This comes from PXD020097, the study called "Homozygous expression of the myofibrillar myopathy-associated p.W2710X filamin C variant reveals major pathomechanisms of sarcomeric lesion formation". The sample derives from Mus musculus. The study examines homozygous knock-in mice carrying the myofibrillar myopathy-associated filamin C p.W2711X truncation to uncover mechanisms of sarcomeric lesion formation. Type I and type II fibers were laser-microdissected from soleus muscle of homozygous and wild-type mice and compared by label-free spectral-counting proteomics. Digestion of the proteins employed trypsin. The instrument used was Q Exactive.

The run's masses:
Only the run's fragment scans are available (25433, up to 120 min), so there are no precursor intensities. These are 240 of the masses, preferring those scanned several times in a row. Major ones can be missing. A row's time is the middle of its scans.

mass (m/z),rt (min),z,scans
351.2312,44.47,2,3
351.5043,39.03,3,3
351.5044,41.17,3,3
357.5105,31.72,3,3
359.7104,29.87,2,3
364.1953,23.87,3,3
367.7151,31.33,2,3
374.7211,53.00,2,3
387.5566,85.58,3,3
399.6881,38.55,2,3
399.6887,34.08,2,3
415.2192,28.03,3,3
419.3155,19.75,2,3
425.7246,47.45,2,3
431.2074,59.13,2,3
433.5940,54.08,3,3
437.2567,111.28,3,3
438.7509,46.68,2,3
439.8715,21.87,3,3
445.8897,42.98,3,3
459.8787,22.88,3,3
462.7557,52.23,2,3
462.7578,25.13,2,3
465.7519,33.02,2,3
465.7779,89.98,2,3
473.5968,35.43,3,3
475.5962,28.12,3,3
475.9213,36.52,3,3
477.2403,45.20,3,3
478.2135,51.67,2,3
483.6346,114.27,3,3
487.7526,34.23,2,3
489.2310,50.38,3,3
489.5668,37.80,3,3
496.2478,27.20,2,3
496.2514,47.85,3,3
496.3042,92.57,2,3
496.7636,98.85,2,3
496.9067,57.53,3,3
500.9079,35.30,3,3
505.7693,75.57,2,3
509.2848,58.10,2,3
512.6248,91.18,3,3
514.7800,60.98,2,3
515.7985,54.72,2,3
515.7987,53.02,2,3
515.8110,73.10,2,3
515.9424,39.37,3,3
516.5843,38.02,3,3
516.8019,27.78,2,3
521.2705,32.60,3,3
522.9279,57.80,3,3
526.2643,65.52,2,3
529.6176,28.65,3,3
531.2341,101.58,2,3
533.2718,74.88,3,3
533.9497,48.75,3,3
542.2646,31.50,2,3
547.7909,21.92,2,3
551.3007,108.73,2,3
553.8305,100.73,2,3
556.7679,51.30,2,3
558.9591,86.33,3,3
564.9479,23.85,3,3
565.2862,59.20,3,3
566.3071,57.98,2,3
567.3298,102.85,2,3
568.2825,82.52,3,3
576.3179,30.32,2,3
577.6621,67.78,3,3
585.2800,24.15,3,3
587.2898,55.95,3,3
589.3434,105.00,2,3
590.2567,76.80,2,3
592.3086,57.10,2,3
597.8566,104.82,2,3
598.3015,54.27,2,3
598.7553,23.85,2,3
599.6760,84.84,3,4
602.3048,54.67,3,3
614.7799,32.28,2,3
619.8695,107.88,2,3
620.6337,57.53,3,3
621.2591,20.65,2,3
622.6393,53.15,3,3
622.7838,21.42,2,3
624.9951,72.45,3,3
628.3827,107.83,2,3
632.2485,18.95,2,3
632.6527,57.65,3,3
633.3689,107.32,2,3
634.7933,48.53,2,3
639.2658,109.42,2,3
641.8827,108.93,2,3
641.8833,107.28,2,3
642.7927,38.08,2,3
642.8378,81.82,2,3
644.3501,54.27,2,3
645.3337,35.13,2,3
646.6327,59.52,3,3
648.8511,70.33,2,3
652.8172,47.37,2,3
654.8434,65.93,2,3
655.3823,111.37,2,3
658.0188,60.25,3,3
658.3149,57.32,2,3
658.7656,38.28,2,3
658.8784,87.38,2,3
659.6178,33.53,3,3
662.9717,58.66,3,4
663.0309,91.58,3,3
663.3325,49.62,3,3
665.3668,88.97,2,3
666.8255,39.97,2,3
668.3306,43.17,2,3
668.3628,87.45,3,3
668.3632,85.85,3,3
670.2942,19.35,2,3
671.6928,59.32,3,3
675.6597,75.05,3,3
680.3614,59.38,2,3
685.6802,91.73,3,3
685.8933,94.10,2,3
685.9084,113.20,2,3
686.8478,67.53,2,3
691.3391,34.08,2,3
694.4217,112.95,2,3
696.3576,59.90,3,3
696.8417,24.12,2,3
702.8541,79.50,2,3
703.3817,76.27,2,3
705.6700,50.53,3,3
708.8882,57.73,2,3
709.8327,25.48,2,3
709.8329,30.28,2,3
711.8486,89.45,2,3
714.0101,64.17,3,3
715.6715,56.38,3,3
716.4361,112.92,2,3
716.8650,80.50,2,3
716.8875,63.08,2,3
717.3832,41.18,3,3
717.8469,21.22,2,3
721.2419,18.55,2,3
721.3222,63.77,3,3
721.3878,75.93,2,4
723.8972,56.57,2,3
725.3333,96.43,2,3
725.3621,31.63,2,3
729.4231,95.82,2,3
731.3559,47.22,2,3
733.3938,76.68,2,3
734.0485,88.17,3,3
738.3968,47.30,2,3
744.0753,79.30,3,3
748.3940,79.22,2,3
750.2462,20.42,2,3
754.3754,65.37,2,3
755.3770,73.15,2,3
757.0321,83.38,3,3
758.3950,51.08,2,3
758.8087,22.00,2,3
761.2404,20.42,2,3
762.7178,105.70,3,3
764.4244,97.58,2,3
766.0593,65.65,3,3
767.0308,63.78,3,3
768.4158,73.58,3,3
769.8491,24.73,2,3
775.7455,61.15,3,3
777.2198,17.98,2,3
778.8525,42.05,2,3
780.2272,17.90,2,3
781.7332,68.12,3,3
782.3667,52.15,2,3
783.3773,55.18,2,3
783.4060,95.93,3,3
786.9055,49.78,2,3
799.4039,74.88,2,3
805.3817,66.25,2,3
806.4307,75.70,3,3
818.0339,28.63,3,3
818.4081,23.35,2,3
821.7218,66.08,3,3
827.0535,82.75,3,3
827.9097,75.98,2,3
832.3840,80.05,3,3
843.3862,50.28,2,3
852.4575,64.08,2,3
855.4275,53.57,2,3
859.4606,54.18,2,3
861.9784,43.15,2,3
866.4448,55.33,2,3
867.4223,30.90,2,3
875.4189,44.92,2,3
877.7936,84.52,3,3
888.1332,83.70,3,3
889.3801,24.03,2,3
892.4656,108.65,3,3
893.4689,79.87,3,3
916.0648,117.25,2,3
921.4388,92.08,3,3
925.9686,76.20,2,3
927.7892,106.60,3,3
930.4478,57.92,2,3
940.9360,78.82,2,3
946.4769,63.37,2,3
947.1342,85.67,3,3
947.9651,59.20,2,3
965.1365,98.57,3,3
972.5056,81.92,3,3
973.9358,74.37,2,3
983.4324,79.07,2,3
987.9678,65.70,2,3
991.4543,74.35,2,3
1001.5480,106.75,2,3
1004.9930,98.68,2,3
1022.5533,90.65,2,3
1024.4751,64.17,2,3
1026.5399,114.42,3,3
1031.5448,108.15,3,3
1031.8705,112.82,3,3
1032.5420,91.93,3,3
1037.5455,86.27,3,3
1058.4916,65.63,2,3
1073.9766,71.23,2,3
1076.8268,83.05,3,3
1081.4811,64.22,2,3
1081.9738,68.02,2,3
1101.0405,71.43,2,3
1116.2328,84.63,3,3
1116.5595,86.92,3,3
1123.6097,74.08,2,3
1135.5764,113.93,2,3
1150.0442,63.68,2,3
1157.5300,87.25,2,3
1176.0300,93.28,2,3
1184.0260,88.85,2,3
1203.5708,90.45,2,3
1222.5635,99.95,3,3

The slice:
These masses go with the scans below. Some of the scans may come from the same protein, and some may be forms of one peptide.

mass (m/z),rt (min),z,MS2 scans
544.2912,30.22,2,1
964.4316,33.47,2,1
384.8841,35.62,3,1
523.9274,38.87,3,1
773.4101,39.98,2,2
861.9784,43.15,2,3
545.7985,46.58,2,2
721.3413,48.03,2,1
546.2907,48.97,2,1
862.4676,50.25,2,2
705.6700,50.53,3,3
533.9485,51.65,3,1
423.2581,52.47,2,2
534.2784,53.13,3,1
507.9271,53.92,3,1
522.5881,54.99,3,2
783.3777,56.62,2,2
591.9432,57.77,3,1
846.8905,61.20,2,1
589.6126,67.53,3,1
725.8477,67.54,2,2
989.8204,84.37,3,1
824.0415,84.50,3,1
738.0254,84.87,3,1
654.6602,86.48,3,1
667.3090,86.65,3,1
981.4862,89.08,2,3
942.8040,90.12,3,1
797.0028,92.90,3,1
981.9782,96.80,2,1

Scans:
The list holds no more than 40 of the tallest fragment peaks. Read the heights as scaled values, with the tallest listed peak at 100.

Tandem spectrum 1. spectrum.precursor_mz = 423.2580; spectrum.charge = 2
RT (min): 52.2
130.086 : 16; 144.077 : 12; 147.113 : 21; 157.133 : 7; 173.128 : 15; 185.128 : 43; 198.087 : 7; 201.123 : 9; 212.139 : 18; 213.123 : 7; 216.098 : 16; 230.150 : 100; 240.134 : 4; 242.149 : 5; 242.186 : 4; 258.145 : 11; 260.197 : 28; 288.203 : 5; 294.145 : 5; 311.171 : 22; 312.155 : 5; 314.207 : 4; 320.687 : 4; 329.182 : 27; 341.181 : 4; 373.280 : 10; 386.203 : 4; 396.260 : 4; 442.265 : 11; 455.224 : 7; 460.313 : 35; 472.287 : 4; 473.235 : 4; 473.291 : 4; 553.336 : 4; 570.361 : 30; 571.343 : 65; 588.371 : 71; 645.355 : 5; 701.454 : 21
Fragment annotation: 130.086 y1-NH3, 147.113 y1, 173.128 internal SL-CO, 198.087 internal QS-H2O, 201.123 internal SL, 216.098 internal QS, 230.150 a2, 240.134 b2-H2O, 242.149 internal LQ, 242.186 y2-H2O, 258.145 b2, 260.197 y2, 311.171 internal LQS-H2O, 314.207 internal SLL, 329.182 internal LQS, 373.280 y3, 386.203 b3, 442.265 internal LQSL, 455.224 b4-H2O, 460.313 y4, 473.235 b4, 570.361 y5-H2O, 571.343 y5-NH3, 588.371 y5, 701.454 y6
Ranked matches:
1) [Carbamidomethyl]-SLQSLLK - fairly high
From: Myosin-7 (Myh7, Q91Z83)

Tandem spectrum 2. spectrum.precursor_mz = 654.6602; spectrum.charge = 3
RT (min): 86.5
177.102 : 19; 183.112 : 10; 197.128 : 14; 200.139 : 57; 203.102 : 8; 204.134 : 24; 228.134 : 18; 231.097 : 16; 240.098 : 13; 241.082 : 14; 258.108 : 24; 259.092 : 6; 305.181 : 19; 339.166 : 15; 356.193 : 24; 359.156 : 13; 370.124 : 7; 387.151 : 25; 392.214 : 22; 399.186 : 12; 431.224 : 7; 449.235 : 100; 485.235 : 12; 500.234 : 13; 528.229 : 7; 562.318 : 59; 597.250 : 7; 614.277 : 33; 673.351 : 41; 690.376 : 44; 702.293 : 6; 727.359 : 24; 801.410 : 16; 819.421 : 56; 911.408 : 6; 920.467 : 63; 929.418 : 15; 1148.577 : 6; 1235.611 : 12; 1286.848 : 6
Fragment annotation: 200.139 a2, 203.102 internal TE-CO, 204.134 y2, 228.134 b2, 231.097 internal TE, 240.098 internal QE-H2O, 241.082 internal EE-H2O, 258.108 internal QE, 259.092 internal EE, 305.181 y3, 339.166 b3-NH3, 356.193 b3, 359.156 internal TEQ, 387.151 internal QEE, 392.214 y4, 431.224 y5-H2O, 449.235 y5, 485.235 b4, 500.234 internal LQEE, 562.318 y6, 597.250 b5-NH3, 614.277 b5, 673.351 y7-NH3, 690.376 y7, 727.359 b6, 801.410 y8-H2O, 819.421 y8, 911.408 b8-H2O, 920.467 y9, 929.418 b8, 1148.577 y11, 1235.611 y12
Ranked matches:
1) NLQEEISDLTEQLGSTGK - high
From: Myosin-7 (Myh7, Q91Z83)

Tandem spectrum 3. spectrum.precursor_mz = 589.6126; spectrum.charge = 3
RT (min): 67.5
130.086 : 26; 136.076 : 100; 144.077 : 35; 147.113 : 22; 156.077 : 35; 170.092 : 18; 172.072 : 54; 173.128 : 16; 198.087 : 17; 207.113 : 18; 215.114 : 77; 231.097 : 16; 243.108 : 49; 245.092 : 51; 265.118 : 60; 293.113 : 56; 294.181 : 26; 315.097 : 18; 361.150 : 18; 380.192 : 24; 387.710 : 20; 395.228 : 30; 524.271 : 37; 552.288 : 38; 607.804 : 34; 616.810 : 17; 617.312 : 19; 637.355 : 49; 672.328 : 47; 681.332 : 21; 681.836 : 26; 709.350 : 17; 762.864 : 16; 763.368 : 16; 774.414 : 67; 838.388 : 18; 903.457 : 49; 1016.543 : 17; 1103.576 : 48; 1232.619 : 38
Fragment annotation: 130.086 y1-NH3, 136.076 imm(Y), 144.077 a1, 147.113 y1, 172.072 b1, 215.114 a2, 231.097 internal ET, 243.108 b2, 265.118 internal YE-CO, 293.113 internal YE, 294.181 y2, 380.192 internal LEH, 387.710 y6 2+, 395.228 y3, 524.271 y4, 552.288 y9 2+, 607.804 y10-H2O 2+, 616.810 y10 2+, 617.312 y10 2+ M+1, 637.355 y5, 672.328 y11-H2O 2+, 681.332 y11 2+, 681.836 y11 2+ M+1, 762.864 y12 2+, 763.368 y12 2+ M+1, 774.414 y6, 903.457 y7, 1016.543 y8, 1103.576 y9, 1232.619 y10
Ranked matches:
1) [Carbamidomethyl]-NAYEESLEHLETFK - fairly high
From: Myosin-7 (Myh7, Q91Z83) (or a close relative)

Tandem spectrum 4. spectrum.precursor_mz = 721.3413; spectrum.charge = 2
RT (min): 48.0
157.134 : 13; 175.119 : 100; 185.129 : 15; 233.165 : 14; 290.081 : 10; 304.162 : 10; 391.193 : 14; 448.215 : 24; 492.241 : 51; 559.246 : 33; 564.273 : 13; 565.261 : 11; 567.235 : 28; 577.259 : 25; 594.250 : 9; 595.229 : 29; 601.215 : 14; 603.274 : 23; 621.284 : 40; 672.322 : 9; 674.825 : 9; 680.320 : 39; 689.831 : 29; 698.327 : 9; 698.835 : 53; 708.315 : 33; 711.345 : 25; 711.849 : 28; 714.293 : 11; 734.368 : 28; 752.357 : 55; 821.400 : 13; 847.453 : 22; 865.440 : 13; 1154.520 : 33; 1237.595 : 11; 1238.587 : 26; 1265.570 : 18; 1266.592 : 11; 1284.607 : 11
Fragment annotation: 157.134 a2, 175.119 y1, 185.129 b2, 304.162 y2, 391.193 y3, 492.241 y4, 567.235 a5, 595.229 b5, 603.274 y5-H2O, 621.284 y5, 680.320 a6, 708.315 b6, 734.368 y6, 821.400 b7, 847.453 y7
Ranked matches:
1) LAEQELIETSER with an aluminium ion in place of three protons (+23.958 Da) (unlocalised) - fairly high
From: Myosin-7 (Myh7, Q91Z83) (or a close relative)

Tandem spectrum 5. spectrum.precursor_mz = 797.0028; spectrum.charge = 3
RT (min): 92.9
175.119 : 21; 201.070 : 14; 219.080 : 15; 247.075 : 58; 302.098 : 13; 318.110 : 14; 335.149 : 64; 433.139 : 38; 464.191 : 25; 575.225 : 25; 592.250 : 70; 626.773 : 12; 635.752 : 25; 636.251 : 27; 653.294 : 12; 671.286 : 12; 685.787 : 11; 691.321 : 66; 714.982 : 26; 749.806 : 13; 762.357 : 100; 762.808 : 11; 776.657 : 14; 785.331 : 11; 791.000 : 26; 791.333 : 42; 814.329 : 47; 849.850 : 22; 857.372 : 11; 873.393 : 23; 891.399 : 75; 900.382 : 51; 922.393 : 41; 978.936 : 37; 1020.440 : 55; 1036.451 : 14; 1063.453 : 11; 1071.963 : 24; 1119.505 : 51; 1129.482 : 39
Fragment annotation: 175.119 y1, 219.080 a2, 247.075 b2, 302.098 internal DAD, 318.110 b3, 335.149 y2, 433.139 b4, 464.191 y3, 575.225 y4-NH3, 592.250 y4, 691.321 y5, 714.982 y18 3+, 762.357 y6, 791.000 p-H2O 3+, 791.333 p-NH3 3+, 857.372 b8-NH3, 873.393 y7-H2O, 891.399 y7, 922.393 y15 2+, 978.936 y16 2+, 1020.440 y8, 1036.451 y17 2+, 1063.453 y18-NH3 2+, 1071.963 y18 2+, 1119.505 y9, 1129.482 y19 2+
Ranked matches:
1) MDADLSQLQTEVEEAVQEC[Carbamidomethyl]R, carrying a calcium ion in place of two protons (+37.947 Da) at an undetermined site - fairly high
From: Myosin-7 (Myh7, Q91Z83)

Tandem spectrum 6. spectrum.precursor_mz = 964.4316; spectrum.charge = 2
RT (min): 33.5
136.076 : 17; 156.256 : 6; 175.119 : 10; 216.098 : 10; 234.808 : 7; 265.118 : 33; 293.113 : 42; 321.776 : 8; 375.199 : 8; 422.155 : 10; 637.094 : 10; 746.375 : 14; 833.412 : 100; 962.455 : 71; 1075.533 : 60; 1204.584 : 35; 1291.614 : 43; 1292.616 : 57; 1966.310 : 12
Fragment annotation: 136.076 imm(Y), 175.119 y1, 216.098 internal SQ, 265.118 a2, 293.113 b2, 375.199 y3, 422.155 b3, 746.375 y6, 833.412 y7, 962.455 y8, 1075.533 y9, 1204.584 y10, 1291.614 y11, 1292.616 y11 M+1
Ranked matches:
1) YEESQSELESSQK[Formyl]EAR - fairly high
From: Myosin-7 (Myh7, Q91Z83) (or a close relative)

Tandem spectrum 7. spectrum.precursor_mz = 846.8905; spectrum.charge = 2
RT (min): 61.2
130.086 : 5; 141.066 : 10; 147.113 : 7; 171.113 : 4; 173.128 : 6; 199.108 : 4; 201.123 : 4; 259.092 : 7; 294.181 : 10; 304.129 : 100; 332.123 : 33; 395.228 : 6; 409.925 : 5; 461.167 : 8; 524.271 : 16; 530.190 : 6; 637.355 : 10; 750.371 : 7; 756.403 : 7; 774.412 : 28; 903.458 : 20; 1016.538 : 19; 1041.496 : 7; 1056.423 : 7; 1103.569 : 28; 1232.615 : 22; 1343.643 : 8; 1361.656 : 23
Relative to scan 3, this peptide measures about 74.05 Da lighter. Shared peaks include that scan's y3, y4, y5, y6, y7, y8, y9 and y10.
Fragment annotation: 130.086 y1-NH3, 141.066 a2, 147.113 y1, 173.128 internal SL-CO, 201.123 internal SL, 259.092 internal EE, 294.181 y2, 304.129 a3, 332.123 b3, 395.228 y3, 461.167 b4, 524.271 y4, 637.355 y5, 756.403 y6-H2O, 774.412 y6, 903.458 y7, 1016.538 y8, 1056.423 b9, 1103.569 y9, 1232.615 y10, 1343.643 y11-H2O, 1361.656 y11
Ranked matches:
1) N[Ammonia-loss]AYEESLEHLETFK - medium
From: Myosin-7 (Myh7, Q91Z83) (or a close relative), if the peptide is right

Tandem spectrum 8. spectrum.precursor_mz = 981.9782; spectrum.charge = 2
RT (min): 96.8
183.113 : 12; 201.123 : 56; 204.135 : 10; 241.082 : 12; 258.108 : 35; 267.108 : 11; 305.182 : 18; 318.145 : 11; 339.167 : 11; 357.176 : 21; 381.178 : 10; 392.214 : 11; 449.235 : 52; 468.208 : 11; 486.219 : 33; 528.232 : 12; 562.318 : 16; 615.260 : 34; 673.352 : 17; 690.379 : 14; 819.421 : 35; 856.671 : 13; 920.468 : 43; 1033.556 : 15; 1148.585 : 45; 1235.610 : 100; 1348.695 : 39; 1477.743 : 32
Against scan 2, the neutral mass is about 0.98 Da heavier. Shared peaks include that scan's y4, y5, y6, y7, y8, y9, y11 and y12. Moved by the same mass: scan 2's b3 to 357.176, b4 to 486.219, b5 to 615.260.
Fragment annotation: 201.123 a2, 204.135 y2, 258.108 internal QE, 305.182 y3, 339.167 b3-H2O, 357.176 b3, 392.214 y4, 449.235 y5, 468.208 b4-H2O, 486.219 b4, 562.318 y6, 615.260 b5, 673.352 y7-NH3, 690.379 y7, 819.421 y8, 920.468 y9, 1033.556 y10, 1148.585 y11, 1235.610 y12, 1348.695 y13, 1477.743 y14
Ranked matches:
1) N[Deamidated]LQEEISDLTEQLGSTGK - fairly high
From: Myosin-7 (Myh7, Q91Z83)

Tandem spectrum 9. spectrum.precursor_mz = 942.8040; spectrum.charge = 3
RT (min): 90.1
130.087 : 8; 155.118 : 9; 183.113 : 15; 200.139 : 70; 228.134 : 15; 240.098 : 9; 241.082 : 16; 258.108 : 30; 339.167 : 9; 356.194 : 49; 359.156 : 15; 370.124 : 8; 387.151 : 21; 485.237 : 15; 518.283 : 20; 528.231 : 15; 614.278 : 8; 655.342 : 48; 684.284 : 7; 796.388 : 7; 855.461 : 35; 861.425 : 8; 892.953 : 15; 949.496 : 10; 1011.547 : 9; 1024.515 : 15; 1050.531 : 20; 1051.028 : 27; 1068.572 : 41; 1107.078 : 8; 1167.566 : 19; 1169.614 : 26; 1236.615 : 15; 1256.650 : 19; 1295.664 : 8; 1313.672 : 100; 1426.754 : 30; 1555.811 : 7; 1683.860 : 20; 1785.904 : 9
Compared with scan 2, the neutral mass is about 864.43 Da heavier. Shared peaks include that scan's b2, b3, b4 and b5. Shifted by that mass: that scan's y2 to 1068.572 (y9 here), y3 to 1169.614 (y10 here), y4 to 1256.650 (y11 here), y5 to 1313.672 (y12 here), y6 to 1426.754 (y13 here).
Fragment annotation: 130.087 y1-NH3, 200.139 a2, 228.134 b2, 240.098 internal QE-H2O, 258.108 internal QE, 339.167 b3-NH3, 356.194 b3, 359.156 internal TEQ, 387.151 internal QEE, 485.237 b4, 518.283 y4, 614.278 b5, 655.342 y5, 796.388 b7-H2O, 855.461 y7, 892.953 y16 2+, 949.496 y17 2+, 1011.547 y8, 1050.531 y19 2+, 1051.028 y19 2+ M+1, 1068.572 y9, 1107.078 y20 2+, 1169.614 y10, 1256.650 y11, 1295.664 y12-H2O, 1313.672 y12, 1426.754 y13, 1683.860 y15
Ranked matches:
1) NLQEEISDLTEQLGSTGK[Formyl]SIHELEK - fairly high
From: Myosin-7 (Myh7, Q91Z83)

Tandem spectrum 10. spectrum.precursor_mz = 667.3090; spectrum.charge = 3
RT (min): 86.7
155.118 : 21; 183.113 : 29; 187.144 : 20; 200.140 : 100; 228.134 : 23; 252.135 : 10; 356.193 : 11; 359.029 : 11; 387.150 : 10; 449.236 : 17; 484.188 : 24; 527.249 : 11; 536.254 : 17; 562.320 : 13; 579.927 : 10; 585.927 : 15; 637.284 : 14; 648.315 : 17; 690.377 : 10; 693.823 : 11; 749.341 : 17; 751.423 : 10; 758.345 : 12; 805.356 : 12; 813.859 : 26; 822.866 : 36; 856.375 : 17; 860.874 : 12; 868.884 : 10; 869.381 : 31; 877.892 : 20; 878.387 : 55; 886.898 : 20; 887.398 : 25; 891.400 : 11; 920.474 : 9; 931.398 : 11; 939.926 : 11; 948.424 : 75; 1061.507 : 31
Against scan 2, the neutral mass is about 37.95 Da heavier. The peaks in common include that scan's b2, b3, y5, y6, y7 and y9.
Fragment annotation: 200.140 a2, 228.134 b2, 356.193 b3, 387.150 internal QEE, 449.236 y5, 562.320 y6, 637.284 y12 2+, 690.377 y7, 693.823 y13 2+, 749.341 y14-H2O 2+, 758.345 y14 2+, 813.859 y15-H2O 2+, 822.866 y15 2+, 877.892 y16-H2O 2+, 878.387 y16-NH3 2+, 886.898 y16 2+, 887.398 y16 2+ M+1, 920.474 y9
Ranked matches:
1) NLQEEISDLTEQLGSTGK + a calcium ion in place of two protons (+37.947 Da) (site open) - fairly high
From: Myosin-7 (Myh7, Q91Z83)

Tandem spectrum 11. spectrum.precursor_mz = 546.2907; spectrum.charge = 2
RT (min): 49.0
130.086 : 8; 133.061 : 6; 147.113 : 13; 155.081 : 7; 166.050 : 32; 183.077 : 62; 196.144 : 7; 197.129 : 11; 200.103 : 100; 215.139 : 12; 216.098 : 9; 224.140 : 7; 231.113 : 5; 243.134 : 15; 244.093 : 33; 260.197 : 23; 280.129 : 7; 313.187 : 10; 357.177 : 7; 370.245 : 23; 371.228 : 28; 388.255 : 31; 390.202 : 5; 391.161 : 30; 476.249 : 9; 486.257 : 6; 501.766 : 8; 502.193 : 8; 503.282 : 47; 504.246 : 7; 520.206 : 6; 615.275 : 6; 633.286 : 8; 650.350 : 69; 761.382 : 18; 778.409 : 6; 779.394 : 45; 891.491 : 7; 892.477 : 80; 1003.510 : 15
Fragment annotation: 130.086 y1-NH3, 147.113 y1, 183.077 b2-NH3, 200.103 b2, 215.139 internal LE-CO, 216.098 internal N[Deamidated]Q-CO, 243.134 internal LE, 244.093 internal N[Deamidated]Q, 260.197 y2, 313.187 b3, 357.177 internal N[Deamidated]QI, 370.245 y3-H2O, 371.228 y3-NH3, 388.255 y3, 390.202 y6 2+, 391.161 internal FN[Deamidated]Q, 486.257 y4-NH3, 501.766 y8-H2O 2+, 503.282 y4, 504.246 internal FN[Deamidated]QI, 520.206 internal EFN[Deamidated]Q, 650.350 y5, 761.382 y6-H2O, 779.394 y6, 892.477 y7, 1003.510 y8-NH3
Ranked matches:
1) AQLEFN[Deamidated]QIK - high
From: Myosin-7 (Myh7, Q91Z83) (or a close relative)

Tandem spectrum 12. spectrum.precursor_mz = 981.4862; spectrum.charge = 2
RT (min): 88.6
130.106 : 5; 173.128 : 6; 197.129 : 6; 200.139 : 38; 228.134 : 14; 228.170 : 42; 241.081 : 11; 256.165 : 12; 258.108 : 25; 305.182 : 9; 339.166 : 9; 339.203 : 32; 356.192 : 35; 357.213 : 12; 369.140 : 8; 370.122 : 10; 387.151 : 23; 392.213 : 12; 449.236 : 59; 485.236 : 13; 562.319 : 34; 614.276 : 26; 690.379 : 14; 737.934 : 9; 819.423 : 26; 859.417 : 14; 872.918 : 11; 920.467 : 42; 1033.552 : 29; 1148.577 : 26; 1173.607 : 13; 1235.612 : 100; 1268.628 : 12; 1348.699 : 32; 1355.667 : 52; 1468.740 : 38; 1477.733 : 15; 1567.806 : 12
Same neutral mass as scan 2, at another charge, but 2 min later. The peaks in common include scan 2's y4, y5, y6, y7, y8, y9, y11 and y12.
Fragment annotation: 200.139 a2, 228.134 b2, 258.108 internal QE, 305.182 y3, 339.166 b3-NH3, 356.192 b3, 369.140 internal QEE-H2O, 387.151 internal QEE, 392.213 y4, 449.236 y5, 485.236 b4, 562.319 y6, 614.276 b5, 690.379 y7, 819.423 y8, 859.417 y16-NH3 2+, 920.467 y9, 1033.552 y10, 1148.577 y11, 1235.612 y12, 1348.699 y13, 1477.733 y14
Ranked matches:
1) NLQEEISDLTEQLGSTGK - high
From: Myosin-7 (Myh7, Q91Z83)

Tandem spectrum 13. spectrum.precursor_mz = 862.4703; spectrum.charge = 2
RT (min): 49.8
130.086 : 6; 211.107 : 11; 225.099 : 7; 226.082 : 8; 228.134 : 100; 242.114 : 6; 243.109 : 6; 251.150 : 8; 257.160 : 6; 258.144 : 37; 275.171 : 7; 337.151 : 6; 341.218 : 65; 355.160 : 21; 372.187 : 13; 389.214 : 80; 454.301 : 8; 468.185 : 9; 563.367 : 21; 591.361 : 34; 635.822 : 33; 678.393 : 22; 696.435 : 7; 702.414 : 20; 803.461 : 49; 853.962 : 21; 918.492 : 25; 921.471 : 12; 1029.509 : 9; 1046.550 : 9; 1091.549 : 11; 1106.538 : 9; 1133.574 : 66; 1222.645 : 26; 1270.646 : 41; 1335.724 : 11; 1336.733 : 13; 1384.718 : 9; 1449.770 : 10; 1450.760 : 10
Fragment annotation: 130.086 y1-NH3, 211.107 b2-NH3, 225.099 internal HS, 228.134 b2, 243.109 internal NQ, 251.150 internal LH, 257.160 y2-H2O, 258.144 y2-NH3, 275.171 y2, 341.218 b3, 372.187 y3-NH3, 389.214 y3, 454.301 b4, 468.185 internal HSQN[Deamidated], 563.367 a5, 591.361 b5, 635.822 y11 2+, 678.393 b6, 702.414 y6, 803.461 y7, 853.962 p-NH3 2+, 918.492 y8, 921.471 b8, 1046.550 y9, 1091.549 b10-H2O, 1133.574 y10, 1222.645 b11, 1270.646 y11, 1335.724 b12, 1336.733 b12 M+1, 1449.770 b13
Ranked matches:
1) VQLLHSQN[Deamidated]TSLINQK - high
From: Myosin-7 (Myh7, Q91Z83) (or a close relative)

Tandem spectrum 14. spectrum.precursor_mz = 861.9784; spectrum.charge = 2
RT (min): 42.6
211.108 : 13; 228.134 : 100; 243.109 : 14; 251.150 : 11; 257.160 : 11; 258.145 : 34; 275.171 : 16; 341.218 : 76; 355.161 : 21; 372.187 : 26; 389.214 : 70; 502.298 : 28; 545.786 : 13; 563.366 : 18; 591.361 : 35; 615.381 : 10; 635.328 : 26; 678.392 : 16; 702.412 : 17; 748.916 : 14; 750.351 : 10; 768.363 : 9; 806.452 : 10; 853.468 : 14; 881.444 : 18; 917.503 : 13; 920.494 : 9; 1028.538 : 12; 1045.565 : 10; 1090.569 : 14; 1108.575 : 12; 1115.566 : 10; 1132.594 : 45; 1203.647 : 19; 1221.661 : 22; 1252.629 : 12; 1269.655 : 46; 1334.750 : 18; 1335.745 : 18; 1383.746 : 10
Compared with scan 13, the neutral mass is about 0.98 Da lighter. Recurring here: scan 13's b2, b3, b5, b6, y2, y3 and y6. Shifted by that mass: scan 13's b8 to 920.494, b11 to 1221.661, b12 to 1334.750, y8 to 917.503, y9 to 1045.565.
Fragment annotation: 211.108 b2-NH3, 228.134 b2, 243.109 internal QN, 251.150 internal LH, 257.160 y2-H2O, 258.145 y2-NH3, 275.171 y2, 341.218 b3, 372.187 y3-NH3, 389.214 y3, 502.298 y4, 545.786 b10-H2O 2+, 563.366 a5, 591.361 b5, 615.381 y5, 635.328 y11 2+, 678.392 b6, 702.412 y6, 806.452 b7, 853.468 p-NH3 2+, 917.503 y8, 920.494 b8, 1028.538 y9-NH3, 1045.565 y9, 1090.569 b10-H2O, 1108.575 b10, 1115.566 y10-NH3, 1132.594 y10, 1203.647 b11-H2O, 1221.661 b11, 1252.629 y11-NH3, 1269.655 y11, 1334.750 b12, 1335.745 b12 M+1
Ranked matches:
1) VQLLHSQNTSLINQK - high
From: Myosin-7 (Myh7, Q91Z83) (or a close relative)

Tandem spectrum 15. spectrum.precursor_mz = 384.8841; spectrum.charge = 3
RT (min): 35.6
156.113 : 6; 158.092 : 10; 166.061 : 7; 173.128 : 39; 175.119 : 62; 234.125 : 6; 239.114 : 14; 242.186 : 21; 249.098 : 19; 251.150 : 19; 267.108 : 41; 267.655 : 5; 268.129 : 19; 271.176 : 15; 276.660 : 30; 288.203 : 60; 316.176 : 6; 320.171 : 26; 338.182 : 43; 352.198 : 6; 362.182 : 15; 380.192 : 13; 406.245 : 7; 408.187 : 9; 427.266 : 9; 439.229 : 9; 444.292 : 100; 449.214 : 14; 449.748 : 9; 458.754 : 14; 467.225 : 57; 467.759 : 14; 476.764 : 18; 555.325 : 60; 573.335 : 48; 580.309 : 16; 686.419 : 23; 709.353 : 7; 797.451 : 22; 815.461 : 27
Fragment annotation: 158.092 y1-NH3, 173.128 a2, 175.119 y1, 239.114 internal HE-CO, 249.098 internal HE-H2O, 251.150 internal IH, 267.108 internal HE, 271.176 y2-NH3, 288.203 y2, 320.171 b3-H2O, 338.182 b3, 362.182 internal IHE-H2O, 380.192 internal IHE, 427.266 y3-NH3, 439.229 a4, 444.292 y3, 449.214 b4-H2O, 467.225 b4, 467.759 y7-H2O 2+, 476.764 y7 2+, 555.325 y4-H2O, 573.335 y4, 580.309 b5, 686.419 y5, 709.353 b6, 797.451 y6-H2O, 815.461 y6
Ranked matches:
1) SIHELEK[Formyl]IR - fairly high
From: Myosin-7 (Myh7, Q91Z83)

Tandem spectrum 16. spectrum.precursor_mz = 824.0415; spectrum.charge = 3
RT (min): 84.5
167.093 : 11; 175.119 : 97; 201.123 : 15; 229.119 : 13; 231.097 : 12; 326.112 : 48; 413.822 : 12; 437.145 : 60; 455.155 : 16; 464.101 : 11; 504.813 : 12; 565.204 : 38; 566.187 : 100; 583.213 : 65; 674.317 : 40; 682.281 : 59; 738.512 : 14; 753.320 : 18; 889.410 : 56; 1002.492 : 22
Fragment annotation: 175.119 y1, 201.123 internal LS, 229.119 internal DL, 231.097 internal TE, 326.112 y2, 437.145 y3-H2O, 455.155 y3, 565.204 y4-H2O, 566.187 y4-NH3, 583.213 y4, 674.317 b6, 682.281 y5, 753.320 y6, 889.410 b8, 1002.492 b9
Ranked matches:
1) KMDADLSQLQTEVEEAVQEC[Trioxidation]R - low
From: Myosin-7 (Myh7, Q91Z83), if the peptide is right

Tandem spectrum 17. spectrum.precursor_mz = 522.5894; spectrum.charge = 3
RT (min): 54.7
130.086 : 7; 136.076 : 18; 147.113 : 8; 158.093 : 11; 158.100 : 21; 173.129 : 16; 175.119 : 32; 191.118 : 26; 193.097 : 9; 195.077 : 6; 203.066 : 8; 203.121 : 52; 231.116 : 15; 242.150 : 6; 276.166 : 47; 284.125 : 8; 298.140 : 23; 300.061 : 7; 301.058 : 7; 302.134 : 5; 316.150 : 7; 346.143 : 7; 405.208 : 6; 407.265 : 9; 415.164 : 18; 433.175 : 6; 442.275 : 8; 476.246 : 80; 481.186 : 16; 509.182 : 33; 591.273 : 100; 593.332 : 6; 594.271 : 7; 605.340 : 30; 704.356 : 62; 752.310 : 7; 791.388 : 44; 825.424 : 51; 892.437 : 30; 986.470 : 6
Fragment annotation: 158.093 y1-NH3, 175.119 y1, 203.066 internal DS, 203.121 a2, 231.116 b2, 242.150 internal LQ, 276.166 y2, 284.125 internal VDS-H2O, 298.140 internal DSL-H2O, 302.134 internal VDS, 316.150 internal DSL, 346.143 b3, 405.208 y3, 415.164 b4-H2O, 433.175 b4, 476.246 y4, 591.273 y5, 704.356 y6, 791.388 y7, 892.437 y8
Ranked matches:
1) MVDSLQTSLDAETR - high
From: Myosin-7 (Myh7, Q91Z83) (or a close relative)

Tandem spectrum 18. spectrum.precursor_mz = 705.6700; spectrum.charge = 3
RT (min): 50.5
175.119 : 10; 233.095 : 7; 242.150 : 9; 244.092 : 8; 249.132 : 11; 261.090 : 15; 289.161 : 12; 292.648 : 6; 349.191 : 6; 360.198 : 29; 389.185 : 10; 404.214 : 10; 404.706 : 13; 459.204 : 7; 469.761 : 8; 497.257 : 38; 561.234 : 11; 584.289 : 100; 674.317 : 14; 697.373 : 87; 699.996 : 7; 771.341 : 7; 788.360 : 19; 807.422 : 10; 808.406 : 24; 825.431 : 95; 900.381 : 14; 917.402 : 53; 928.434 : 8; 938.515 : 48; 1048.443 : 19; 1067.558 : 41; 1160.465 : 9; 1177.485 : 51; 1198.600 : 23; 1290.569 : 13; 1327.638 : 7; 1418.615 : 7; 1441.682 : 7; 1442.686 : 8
Fragment annotation: 175.119 y1, 233.095 internal ME-CO, 242.150 internal IQ, 244.092 internal NE, 249.132 y4 2+, 261.090 internal ME, 289.161 y2, 292.648 y5 2+, 349.191 y6 2+, 360.198 y3, 389.185 b3, 404.214 y7-H2O 2+, 404.706 y7-NH3 2+, 459.204 b8 2+, 469.761 y8 2+, 497.257 y4, 561.234 b5, 584.289 y5, 674.317 b6, 697.373 y6, 699.996 p-NH3 3+, 788.360 b7, 807.422 y7-H2O, 808.406 y7-NH3, 825.431 y7, 900.381 b8-NH3, 917.402 b8, 928.434 y16 2+, 938.515 y8, 1048.443 b9, 1067.558 y9, 1160.465 b10-NH3, 1177.485 b10, 1198.600 y10, 1290.569 b11, 1327.638 y11, 1418.615 b12, 1441.682 y12, 1442.686 y12 M+1
Ranked matches:
1) KMEGDLNEMEIQLSHANR - high
From: Myosin-7 (Myh7, Q91Z83)

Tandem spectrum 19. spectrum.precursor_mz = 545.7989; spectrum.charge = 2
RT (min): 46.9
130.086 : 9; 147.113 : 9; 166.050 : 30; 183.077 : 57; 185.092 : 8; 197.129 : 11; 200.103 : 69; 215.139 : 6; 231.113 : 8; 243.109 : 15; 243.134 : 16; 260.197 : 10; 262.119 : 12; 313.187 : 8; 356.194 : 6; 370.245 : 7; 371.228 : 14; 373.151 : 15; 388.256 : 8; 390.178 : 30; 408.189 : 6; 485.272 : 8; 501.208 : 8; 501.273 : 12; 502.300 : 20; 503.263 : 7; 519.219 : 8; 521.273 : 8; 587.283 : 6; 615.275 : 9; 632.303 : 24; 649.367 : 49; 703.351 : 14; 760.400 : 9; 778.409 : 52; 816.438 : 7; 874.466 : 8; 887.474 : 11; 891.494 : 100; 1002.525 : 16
Compared with scan 11, the neutral mass is about 0.98 Da lighter. The peaks in common include that scan's b2, b3, y1, y2 and y3. Moved by the same mass: that scan's y4 to 502.300, y5 to 649.367, y6 to 778.409, y7 to 891.494.
Fragment annotation: 130.086 y1-NH3, 147.113 y1, 183.077 b2-NH3, 200.103 b2, 215.139 internal LE-CO, 243.109 internal NQ, 243.134 internal LE, 260.197 y2, 262.119 internal FN, 313.187 b3, 356.194 internal NQI, 370.245 y3-H2O, 371.228 y3-NH3, 388.256 y3, 390.178 internal FNQ, 485.272 y4-NH3, 501.273 y8-H2O 2+, 502.300 y4, 503.263 internal FNQI, 519.219 internal EFNQ, 649.367 y5, 760.400 y6-H2O, 778.409 y6, 874.466 y7-NH3, 891.494 y7, 1002.525 y8-NH3
Ranked matches:
1) AQLEFNQIK - high
From: Myosin-7 (Myh7, Q91Z83) (or a close relative)

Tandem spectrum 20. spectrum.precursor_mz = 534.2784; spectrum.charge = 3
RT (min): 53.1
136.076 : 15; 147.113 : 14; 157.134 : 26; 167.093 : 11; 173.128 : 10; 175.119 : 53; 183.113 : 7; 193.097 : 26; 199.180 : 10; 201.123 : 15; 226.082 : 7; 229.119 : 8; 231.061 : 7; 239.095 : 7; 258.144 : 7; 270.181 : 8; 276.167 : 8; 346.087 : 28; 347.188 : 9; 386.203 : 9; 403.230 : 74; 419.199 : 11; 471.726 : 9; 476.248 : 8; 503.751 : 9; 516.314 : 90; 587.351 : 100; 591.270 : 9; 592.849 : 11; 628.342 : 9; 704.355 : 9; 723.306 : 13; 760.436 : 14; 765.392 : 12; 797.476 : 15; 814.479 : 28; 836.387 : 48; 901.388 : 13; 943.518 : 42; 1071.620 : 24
Fragment annotation: 175.119 y1, 201.123 internal DL-CO, 229.119 internal DL, 231.061 internal N[Deamidated]D, 258.144 internal KE, 346.087 internal N[Deamidated]DD, 386.203 y3-NH3, 403.230 y3, 516.314 y4, 587.351 y5, 592.849 y10 2+, 765.392 y13 2+, 814.479 y7, 901.388 b8, 943.518 y8, 1071.620 y9
Ranked matches:
1) AN[Deamidated]DDLKENIAIVER - high
From: Myosin-7 (Myh7, Q91Z83) (or a close relative)

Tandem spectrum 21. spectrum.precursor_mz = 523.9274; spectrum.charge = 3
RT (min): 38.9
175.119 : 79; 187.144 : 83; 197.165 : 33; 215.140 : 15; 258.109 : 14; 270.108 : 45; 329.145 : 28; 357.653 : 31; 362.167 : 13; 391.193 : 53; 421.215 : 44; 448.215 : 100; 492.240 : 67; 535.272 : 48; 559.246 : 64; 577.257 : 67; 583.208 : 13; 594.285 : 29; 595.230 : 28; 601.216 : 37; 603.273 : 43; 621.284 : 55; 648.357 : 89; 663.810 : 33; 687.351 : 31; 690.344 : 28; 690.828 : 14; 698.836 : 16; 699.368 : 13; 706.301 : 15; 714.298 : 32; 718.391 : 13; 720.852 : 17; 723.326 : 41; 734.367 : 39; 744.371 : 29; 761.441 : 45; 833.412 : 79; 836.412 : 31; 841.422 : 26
Relative to scan 4, the neutral mass is about 128.09 Da heavier. The peaks in common include that scan's y1, y3, y4, y5 and y6. Shifted by that mass: that scan's b5 to 723.326 (b6 here), b6 to 836.412 (b7 here).
Fragment annotation: 175.119 y1, 258.109 internal QE, 362.167 b6 2+, 391.193 y3, 448.215 b4-H2O, 492.240 y4, 577.257 b5-NH3, 594.285 b5, 603.273 y5-H2O, 621.284 y5, 706.301 b6-NH3, 723.326 b6, 734.367 y6, 836.412 b7
Ranked matches:
1) KLAEQELIETSER with an aluminium ion in place of three protons (+23.958 Da) (unlocalised) - fairly high
From: Myosin-7 (Myh7, Q91Z83) (or a close relative)

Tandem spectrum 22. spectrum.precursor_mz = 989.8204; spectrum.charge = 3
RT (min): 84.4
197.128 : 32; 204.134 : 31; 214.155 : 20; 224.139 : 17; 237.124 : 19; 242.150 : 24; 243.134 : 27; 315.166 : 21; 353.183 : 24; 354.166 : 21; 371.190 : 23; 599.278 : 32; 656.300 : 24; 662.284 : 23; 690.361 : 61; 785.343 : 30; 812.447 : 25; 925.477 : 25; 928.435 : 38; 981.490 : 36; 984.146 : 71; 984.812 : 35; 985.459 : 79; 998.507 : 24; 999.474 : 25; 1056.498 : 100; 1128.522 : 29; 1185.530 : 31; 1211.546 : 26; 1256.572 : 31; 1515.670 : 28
Fragment annotation: 204.134 y2, 214.155 a2, 224.139 b2-H2O, 242.150 b2, 243.134 internal LE, 315.166 y3-H2O, 353.183 b3-H2O, 354.166 b3-NH3, 371.190 b3, 656.300 y5, 785.343 y6, 812.447 b7, 984.146 p-NH3 3+, 985.459 y8, 1056.498 y9, 1185.530 y10, 1256.572 y11
Ranked matches:
1) QLEAEKLELQSALEEAEASLEH[Carbamidomethyl]EEGK - very low
2) QLEAEKLELQSALEEAEASLE[Carbamidomethyl]HEEGK - very low
3) QLEAEKLELQSALEEAEASLEHE[Carbamidomethyl]EGK - very low
Localization is not certain.
From: Myosin-7 (Myh7, Q91Z83), if the peptide is right

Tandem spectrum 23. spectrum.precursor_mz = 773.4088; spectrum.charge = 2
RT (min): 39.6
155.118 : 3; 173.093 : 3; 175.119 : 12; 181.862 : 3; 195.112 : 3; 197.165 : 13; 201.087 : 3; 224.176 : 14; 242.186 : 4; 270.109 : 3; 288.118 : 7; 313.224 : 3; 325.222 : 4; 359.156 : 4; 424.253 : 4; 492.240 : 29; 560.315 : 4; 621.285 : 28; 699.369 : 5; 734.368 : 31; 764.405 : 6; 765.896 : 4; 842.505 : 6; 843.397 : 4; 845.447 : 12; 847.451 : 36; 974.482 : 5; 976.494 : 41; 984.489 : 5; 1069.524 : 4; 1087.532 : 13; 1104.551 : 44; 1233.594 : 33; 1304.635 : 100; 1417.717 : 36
Against scan 21, the neutral mass is about 23.96 Da lighter. The peaks in common include that scan's y1, y4, y5 and y6. Shifted by that mass: scan 21's b6 to 699.369.
Fragment annotation: 173.093 internal AE-CO, 175.119 y1, 201.087 internal AE, 224.176 b2-H2O, 242.186 b2, 313.224 b3, 424.253 b4-H2O, 492.240 y4, 621.285 y5, 699.369 b6, 734.368 y6, 764.405 p-H2O 2+, 847.451 y7, 976.494 y8, 1087.532 y9-NH3, 1104.551 y9, 1233.594 y10, 1304.635 y11, 1417.717 y12
Ranked matches:
1) KLAEQELIETSER - high
From: Myosin-7 (Myh7, Q91Z83) (or a close relative)

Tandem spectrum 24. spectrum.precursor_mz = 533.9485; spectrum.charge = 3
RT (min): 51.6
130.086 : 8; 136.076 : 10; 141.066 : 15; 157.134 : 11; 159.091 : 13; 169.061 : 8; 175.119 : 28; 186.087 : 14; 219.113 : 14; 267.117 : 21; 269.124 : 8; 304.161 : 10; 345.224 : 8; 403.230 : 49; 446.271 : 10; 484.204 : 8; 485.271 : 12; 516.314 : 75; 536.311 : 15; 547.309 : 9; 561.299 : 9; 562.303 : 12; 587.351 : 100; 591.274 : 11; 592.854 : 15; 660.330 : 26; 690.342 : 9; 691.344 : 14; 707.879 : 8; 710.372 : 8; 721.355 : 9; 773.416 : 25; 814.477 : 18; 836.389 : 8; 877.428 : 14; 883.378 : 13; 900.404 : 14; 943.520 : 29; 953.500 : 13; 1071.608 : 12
Against scan 20, this peptide measures about 0.99 Da lighter. Recurring here: that scan's y1, y3, y4, y5, y7, y8, y9 and y10 2+. Moved by the same mass: that scan's b8 to 900.404.
Fragment annotation: 169.061 b2-NH3, 175.119 y1, 186.087 b2, 304.161 y2, 403.230 y3, 485.271 internal LKEN, 516.314 y4, 536.311 y9 2+, 587.351 y5, 592.854 y10 2+, 707.879 y12 2+, 814.477 y7, 883.378 b8-NH3, 900.404 b8, 943.520 y8, 1071.608 y9
Ranked matches:
1) ANDDLKENIAIVER - high
From: Myosin-7 (Myh7, Q91Z83) (or a close relative)

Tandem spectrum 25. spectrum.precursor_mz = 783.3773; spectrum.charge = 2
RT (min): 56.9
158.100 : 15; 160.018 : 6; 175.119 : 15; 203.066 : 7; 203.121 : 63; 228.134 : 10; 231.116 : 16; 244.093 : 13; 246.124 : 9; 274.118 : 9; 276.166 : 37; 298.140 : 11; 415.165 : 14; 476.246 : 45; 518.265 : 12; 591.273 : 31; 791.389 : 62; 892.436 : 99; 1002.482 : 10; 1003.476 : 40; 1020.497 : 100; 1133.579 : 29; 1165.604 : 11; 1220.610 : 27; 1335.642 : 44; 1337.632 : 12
Same neutral mass as scan 17, at another charge, but 2 min later. Shared peaks include that scan's b2, y1, y2, y4, y5, y7 and y8.
Fragment annotation: 175.119 y1, 203.066 internal DS, 203.121 a2, 231.116 b2, 276.166 y2, 415.165 b4-H2O, 476.246 y4, 591.273 y5, 791.389 y7, 892.436 y8, 1002.482 y9-H2O, 1003.476 y9-NH3, 1020.497 y9, 1133.579 y10, 1220.610 y11, 1335.642 y12
Ranked matches:
1) MVDSLQTSLDAETR - high
From: Myosin-7 (Myh7, Q91Z83) (or a close relative)

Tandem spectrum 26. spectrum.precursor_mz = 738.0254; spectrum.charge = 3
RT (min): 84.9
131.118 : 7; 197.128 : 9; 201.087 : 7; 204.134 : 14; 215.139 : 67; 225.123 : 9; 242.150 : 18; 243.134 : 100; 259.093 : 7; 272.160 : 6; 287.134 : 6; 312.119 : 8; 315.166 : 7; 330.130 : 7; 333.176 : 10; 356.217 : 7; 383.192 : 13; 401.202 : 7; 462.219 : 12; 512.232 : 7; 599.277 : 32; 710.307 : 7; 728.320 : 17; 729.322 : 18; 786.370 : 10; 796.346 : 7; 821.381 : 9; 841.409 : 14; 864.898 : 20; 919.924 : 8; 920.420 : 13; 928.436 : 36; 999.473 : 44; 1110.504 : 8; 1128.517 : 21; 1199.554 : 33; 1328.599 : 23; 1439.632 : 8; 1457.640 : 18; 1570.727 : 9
Fragment annotation: 201.087 internal EA, 204.134 y2, 215.139 a2, 225.123 b2-H2O, 242.150 internal LQ, 243.134 b2, 259.093 internal EE, 272.160 internal SAL, 287.134 internal QSA, 312.119 internal EEA-H2O, 315.166 y3-H2O, 330.130 internal EEA, 333.176 y3, 356.217 b3, 401.202 internal SALE, 462.219 y4, 599.277 y5, 710.307 y6-H2O, 728.320 y6, 729.322 y13 2+, 821.381 y15 2+, 841.409 y7, 864.898 y16 2+, 919.924 y17-H2O 2+, 920.420 y17-NH3 2+, 928.436 y8, 999.473 y9, 1110.504 y10-H2O, 1128.517 y10, 1199.554 y11, 1328.599 y12, 1439.632 y13-H2O, 1457.640 y13, 1570.727 y14
Ranked matches:
1) LELQSALEEAEASLEHEEGK - high
From: Myosin-7 (Myh7, Q91Z83) (or a close relative)

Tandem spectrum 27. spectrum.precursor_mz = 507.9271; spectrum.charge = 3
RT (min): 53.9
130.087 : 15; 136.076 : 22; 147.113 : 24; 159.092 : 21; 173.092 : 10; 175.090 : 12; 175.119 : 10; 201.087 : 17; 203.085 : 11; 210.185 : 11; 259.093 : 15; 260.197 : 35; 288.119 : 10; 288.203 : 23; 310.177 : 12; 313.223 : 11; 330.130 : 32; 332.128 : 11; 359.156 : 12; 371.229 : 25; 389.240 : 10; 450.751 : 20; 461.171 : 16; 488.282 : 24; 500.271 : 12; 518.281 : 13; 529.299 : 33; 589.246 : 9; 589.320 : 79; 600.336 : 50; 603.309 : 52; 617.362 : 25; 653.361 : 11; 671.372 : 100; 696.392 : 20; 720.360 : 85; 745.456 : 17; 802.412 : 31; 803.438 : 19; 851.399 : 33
Fragment annotation: 130.087 y1-NH3, 147.113 y1, 173.092 internal AE-CO, 175.090 internal AM-CO, 201.087 internal AE, 203.085 internal AM, 259.093 internal EE, 260.197 y2, 288.119 internal TDA, 313.223 b3, 330.130 internal AEE, 332.128 internal MAE, 359.156 internal TDAA, 371.229 y3-H2O, 389.240 y3, 461.171 internal MAEE, 500.271 y4-H2O, 518.281 y4, 529.299 b5, 589.320 y5, 600.336 b6, 653.361 b7-H2O, 671.372 b7, 720.360 y6, 802.412 b8, 851.399 y7
Ranked matches:
1) KAITDAAMMAEELK - high
From: Myosin-7 (Myh7, Q91Z83) (or a close relative)

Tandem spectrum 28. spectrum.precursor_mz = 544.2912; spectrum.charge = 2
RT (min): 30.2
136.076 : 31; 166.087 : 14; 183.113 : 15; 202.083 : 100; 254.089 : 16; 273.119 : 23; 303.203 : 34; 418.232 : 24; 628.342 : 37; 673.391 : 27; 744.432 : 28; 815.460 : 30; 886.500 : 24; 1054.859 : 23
Fragment annotation: 202.083 b2, 273.119 b3, 303.203 y2, 418.232 y3, 673.391 y6, 744.432 y7, 815.460 y8, 886.500 y9
Ranked matches:
1) SNAAAAALDK[Formyl]K - fairly high
2) SNAAAAALDKK[Formyl] - very low
Localization is not certain.
From: Myosin-7 (Myh7, Q91Z83) (or a close relative)

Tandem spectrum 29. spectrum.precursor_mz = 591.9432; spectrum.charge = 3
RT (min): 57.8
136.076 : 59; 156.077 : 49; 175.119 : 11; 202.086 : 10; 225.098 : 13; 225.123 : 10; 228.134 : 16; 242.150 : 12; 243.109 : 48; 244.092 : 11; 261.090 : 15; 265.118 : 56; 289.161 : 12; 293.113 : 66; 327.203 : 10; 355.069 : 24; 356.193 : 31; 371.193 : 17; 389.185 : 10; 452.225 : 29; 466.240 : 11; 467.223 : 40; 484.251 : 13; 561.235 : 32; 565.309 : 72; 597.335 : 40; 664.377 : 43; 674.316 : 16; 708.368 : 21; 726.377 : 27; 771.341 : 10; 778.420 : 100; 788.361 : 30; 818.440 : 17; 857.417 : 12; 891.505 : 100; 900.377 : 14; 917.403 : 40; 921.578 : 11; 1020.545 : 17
Against scan 18, the neutral mass is about 341.18 Da lighter. Recurring here: scan 18's b3, b5, b6, b7 and b8. Moved by the same mass: scan 18's y4 to 156.077 (y1 here), y5 to 243.109 (y2 here), y6 to 356.193 (y3 here), y7 to 484.251 (y4 here), y8 to 597.335 (y5 here).
Fragment annotation: 156.077 y1, 225.098 y2-H2O, 243.109 y2, 356.193 y3, 371.193 internal EIQ, 389.185 b3, 466.240 y4-H2O, 467.223 y4-NH3, 484.251 y4, 561.235 b5, 597.335 y5, 674.316 b6, 708.368 y6-H2O, 726.377 y6, 771.341 b7-NH3, 788.361 b7, 857.417 y7, 900.377 b8-NH3, 917.403 b8
Ranked matches:
1) KMEGDLNEMEIQLSH - high
From: Myosin-7 (Myh7, Q91Z83)

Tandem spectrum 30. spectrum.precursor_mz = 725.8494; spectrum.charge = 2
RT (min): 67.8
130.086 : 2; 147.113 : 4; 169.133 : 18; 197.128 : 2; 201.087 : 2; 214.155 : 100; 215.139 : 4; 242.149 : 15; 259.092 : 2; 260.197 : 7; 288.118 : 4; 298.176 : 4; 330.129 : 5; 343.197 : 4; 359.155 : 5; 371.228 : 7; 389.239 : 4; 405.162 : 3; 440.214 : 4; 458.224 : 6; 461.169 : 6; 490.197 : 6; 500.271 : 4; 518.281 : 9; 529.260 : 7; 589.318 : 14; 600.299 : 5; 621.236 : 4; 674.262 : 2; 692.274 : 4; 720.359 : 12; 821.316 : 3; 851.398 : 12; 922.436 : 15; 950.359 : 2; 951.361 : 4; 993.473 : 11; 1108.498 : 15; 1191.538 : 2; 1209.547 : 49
Relative to scan 27, this peptide measures about 71.08 Da lighter. Recurring here: that scan's y1, y2, y3, y4, y5, y6 and y7. Moved by the same mass: scan 27's b3 to 242.149 (b2 here), b5 to 458.224 (b4 here), b6 to 529.260 (b5 here), b7 to 600.299 (b6 here).
Fragment annotation: 130.086 y1-NH3, 147.113 y1, 197.128 internal IT-H2O, 201.087 internal AE, 214.155 a2, 215.139 internal IT, 242.149 b2, 259.092 internal EE, 260.197 y2, 288.118 internal TDA, 330.129 internal AEE, 343.197 b3, 359.155 internal TDAA, 371.228 y3-H2O, 389.239 y3, 405.162 internal AAMM, 440.214 b4-H2O, 458.224 b4, 461.169 internal MAEE, 500.271 y4-H2O, 518.281 y4, 529.260 b5, 589.318 y5, 600.299 b6, 720.359 y6, 851.398 y7, 922.436 y8, 993.473 y9, 1108.498 y10, 1191.538 y11-H2O, 1209.547 y11
Ranked matches:
1) [Carbamidomethyl]-AITDAAMMAEELK - medium
From: Myosin-7 (Myh7, Q91Z83) (or a close relative), if the peptide is right

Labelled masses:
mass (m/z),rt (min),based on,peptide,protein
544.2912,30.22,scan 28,SNAAAAALDK[Formyl]K (site uncertain),Myh7 (or a close relative)
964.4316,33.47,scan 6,YEESQSELESSQK[Formyl]EAR,Myh7 (or a close relative)
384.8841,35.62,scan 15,SIHELEK[Formyl]IR,Myh7
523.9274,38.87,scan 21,KLAEQELIETSER + an aluminium ion in place of three protons (+23.958 Da) (site open),Myh7 (or a close relative)
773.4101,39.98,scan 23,KLAEQELIETSER,Myh7 (or a close relative)
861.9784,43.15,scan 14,VQLLHSQNTSLINQK,Myh7 (or a close relative)
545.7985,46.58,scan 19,AQLEFNQIK,Myh7 (or a close relative)
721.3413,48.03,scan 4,LAEQELIETSER + an aluminium ion in place of three protons (+23.958 Da) (site open),Myh7 (or a close relative)
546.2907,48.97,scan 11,AQLEFN[Deamidated]QIK,Myh7 (or a close relative)
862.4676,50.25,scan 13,VQLLHSQN[Deamidated]TSLINQK,Myh7 (or a close relative)
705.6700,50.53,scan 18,KMEGDLNEMEIQLSHANR,Myh7
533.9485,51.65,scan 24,ANDDLKENIAIVER,Myh7 (or a close relative)
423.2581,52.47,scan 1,[Carbamidomethyl]-SLQSLLK,Myh7
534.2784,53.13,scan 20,AN[Deamidated]DDLKENIAIVER,Myh7 (or a close relative)
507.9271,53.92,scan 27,KAITDAAMMAEELK,Myh7 (or a close relative)
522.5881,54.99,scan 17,MVDSLQTSLDAETR,Myh7 (or a close relative)
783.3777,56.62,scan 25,MVDSLQTSLDAETR,Myh7 (or a close relative)
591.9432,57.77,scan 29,KMEGDLNEMEIQLSH,Myh7
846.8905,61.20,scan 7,N[Ammonia-loss]AYEESLEHLETFK (uncertain),"Myh7 (or a close relative), if the peptide is right"
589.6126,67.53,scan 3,[Carbamidomethyl]-NAYEESLEHLETFK,Myh7 (or a close relative)
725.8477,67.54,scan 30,[Carbamidomethyl]-AITDAAMMAEELK (uncertain),"Myh7 (or a close relative), if the peptide is right"
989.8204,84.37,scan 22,QLEAEKLELQSALEEAEASLEH[Carbamidomethyl]EEGK (only a guess),"Myh7, if the peptide is right"
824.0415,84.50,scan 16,KMDADLSQLQTEVEEAVQEC[Trioxidation]R (only a guess),"Myh7, if the peptide is right"
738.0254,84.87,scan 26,LELQSALEEAEASLEHEEGK,Myh7 (or a close relative)
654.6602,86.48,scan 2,NLQEEISDLTEQLGSTGK,Myh7
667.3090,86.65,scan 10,"NLQEEISDLTEQLGSTGK plus a calcium ion in place of two protons (+37.947 Da), site not determined",Myh7
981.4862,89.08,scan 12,NLQEEISDLTEQLGSTGK,Myh7
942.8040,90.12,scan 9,NLQEEISDLTEQLGSTGK[Formyl]SIHELEK,Myh7
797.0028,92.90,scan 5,"MDADLSQLQTEVEEAVQEC[Carbamidomethyl]R, carrying a calcium ion in place of two protons (+37.947 Da) at an undetermined site",Myh7
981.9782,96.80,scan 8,N[Deamidated]LQEEISDLTEQLGSTGK,Myh7

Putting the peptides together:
- Scans 1, 2, 3, 4, 5, 6, 8, 9, 10, 11, 12, 13, 14, 15, 17, 18, 19, 20, 21, 23, 24, 25, 26, 27, 28 and 29: 18 peptides of Myosin-7 (Myh7, Q91Z83). These scans cover residues 1435-1445, 1460-1475, 1486-1499, 1504-1530, 1538-1557, 1561-1569, 1593-1606, 1617-1634, 1645-1651, 1663-1676, 1700-1727, 1730-1749 and 1757-1770 of its 1935 residues. 11 of the peptides could also come from a close relative. Scans 7, 16, 22 and 30 may belong here too.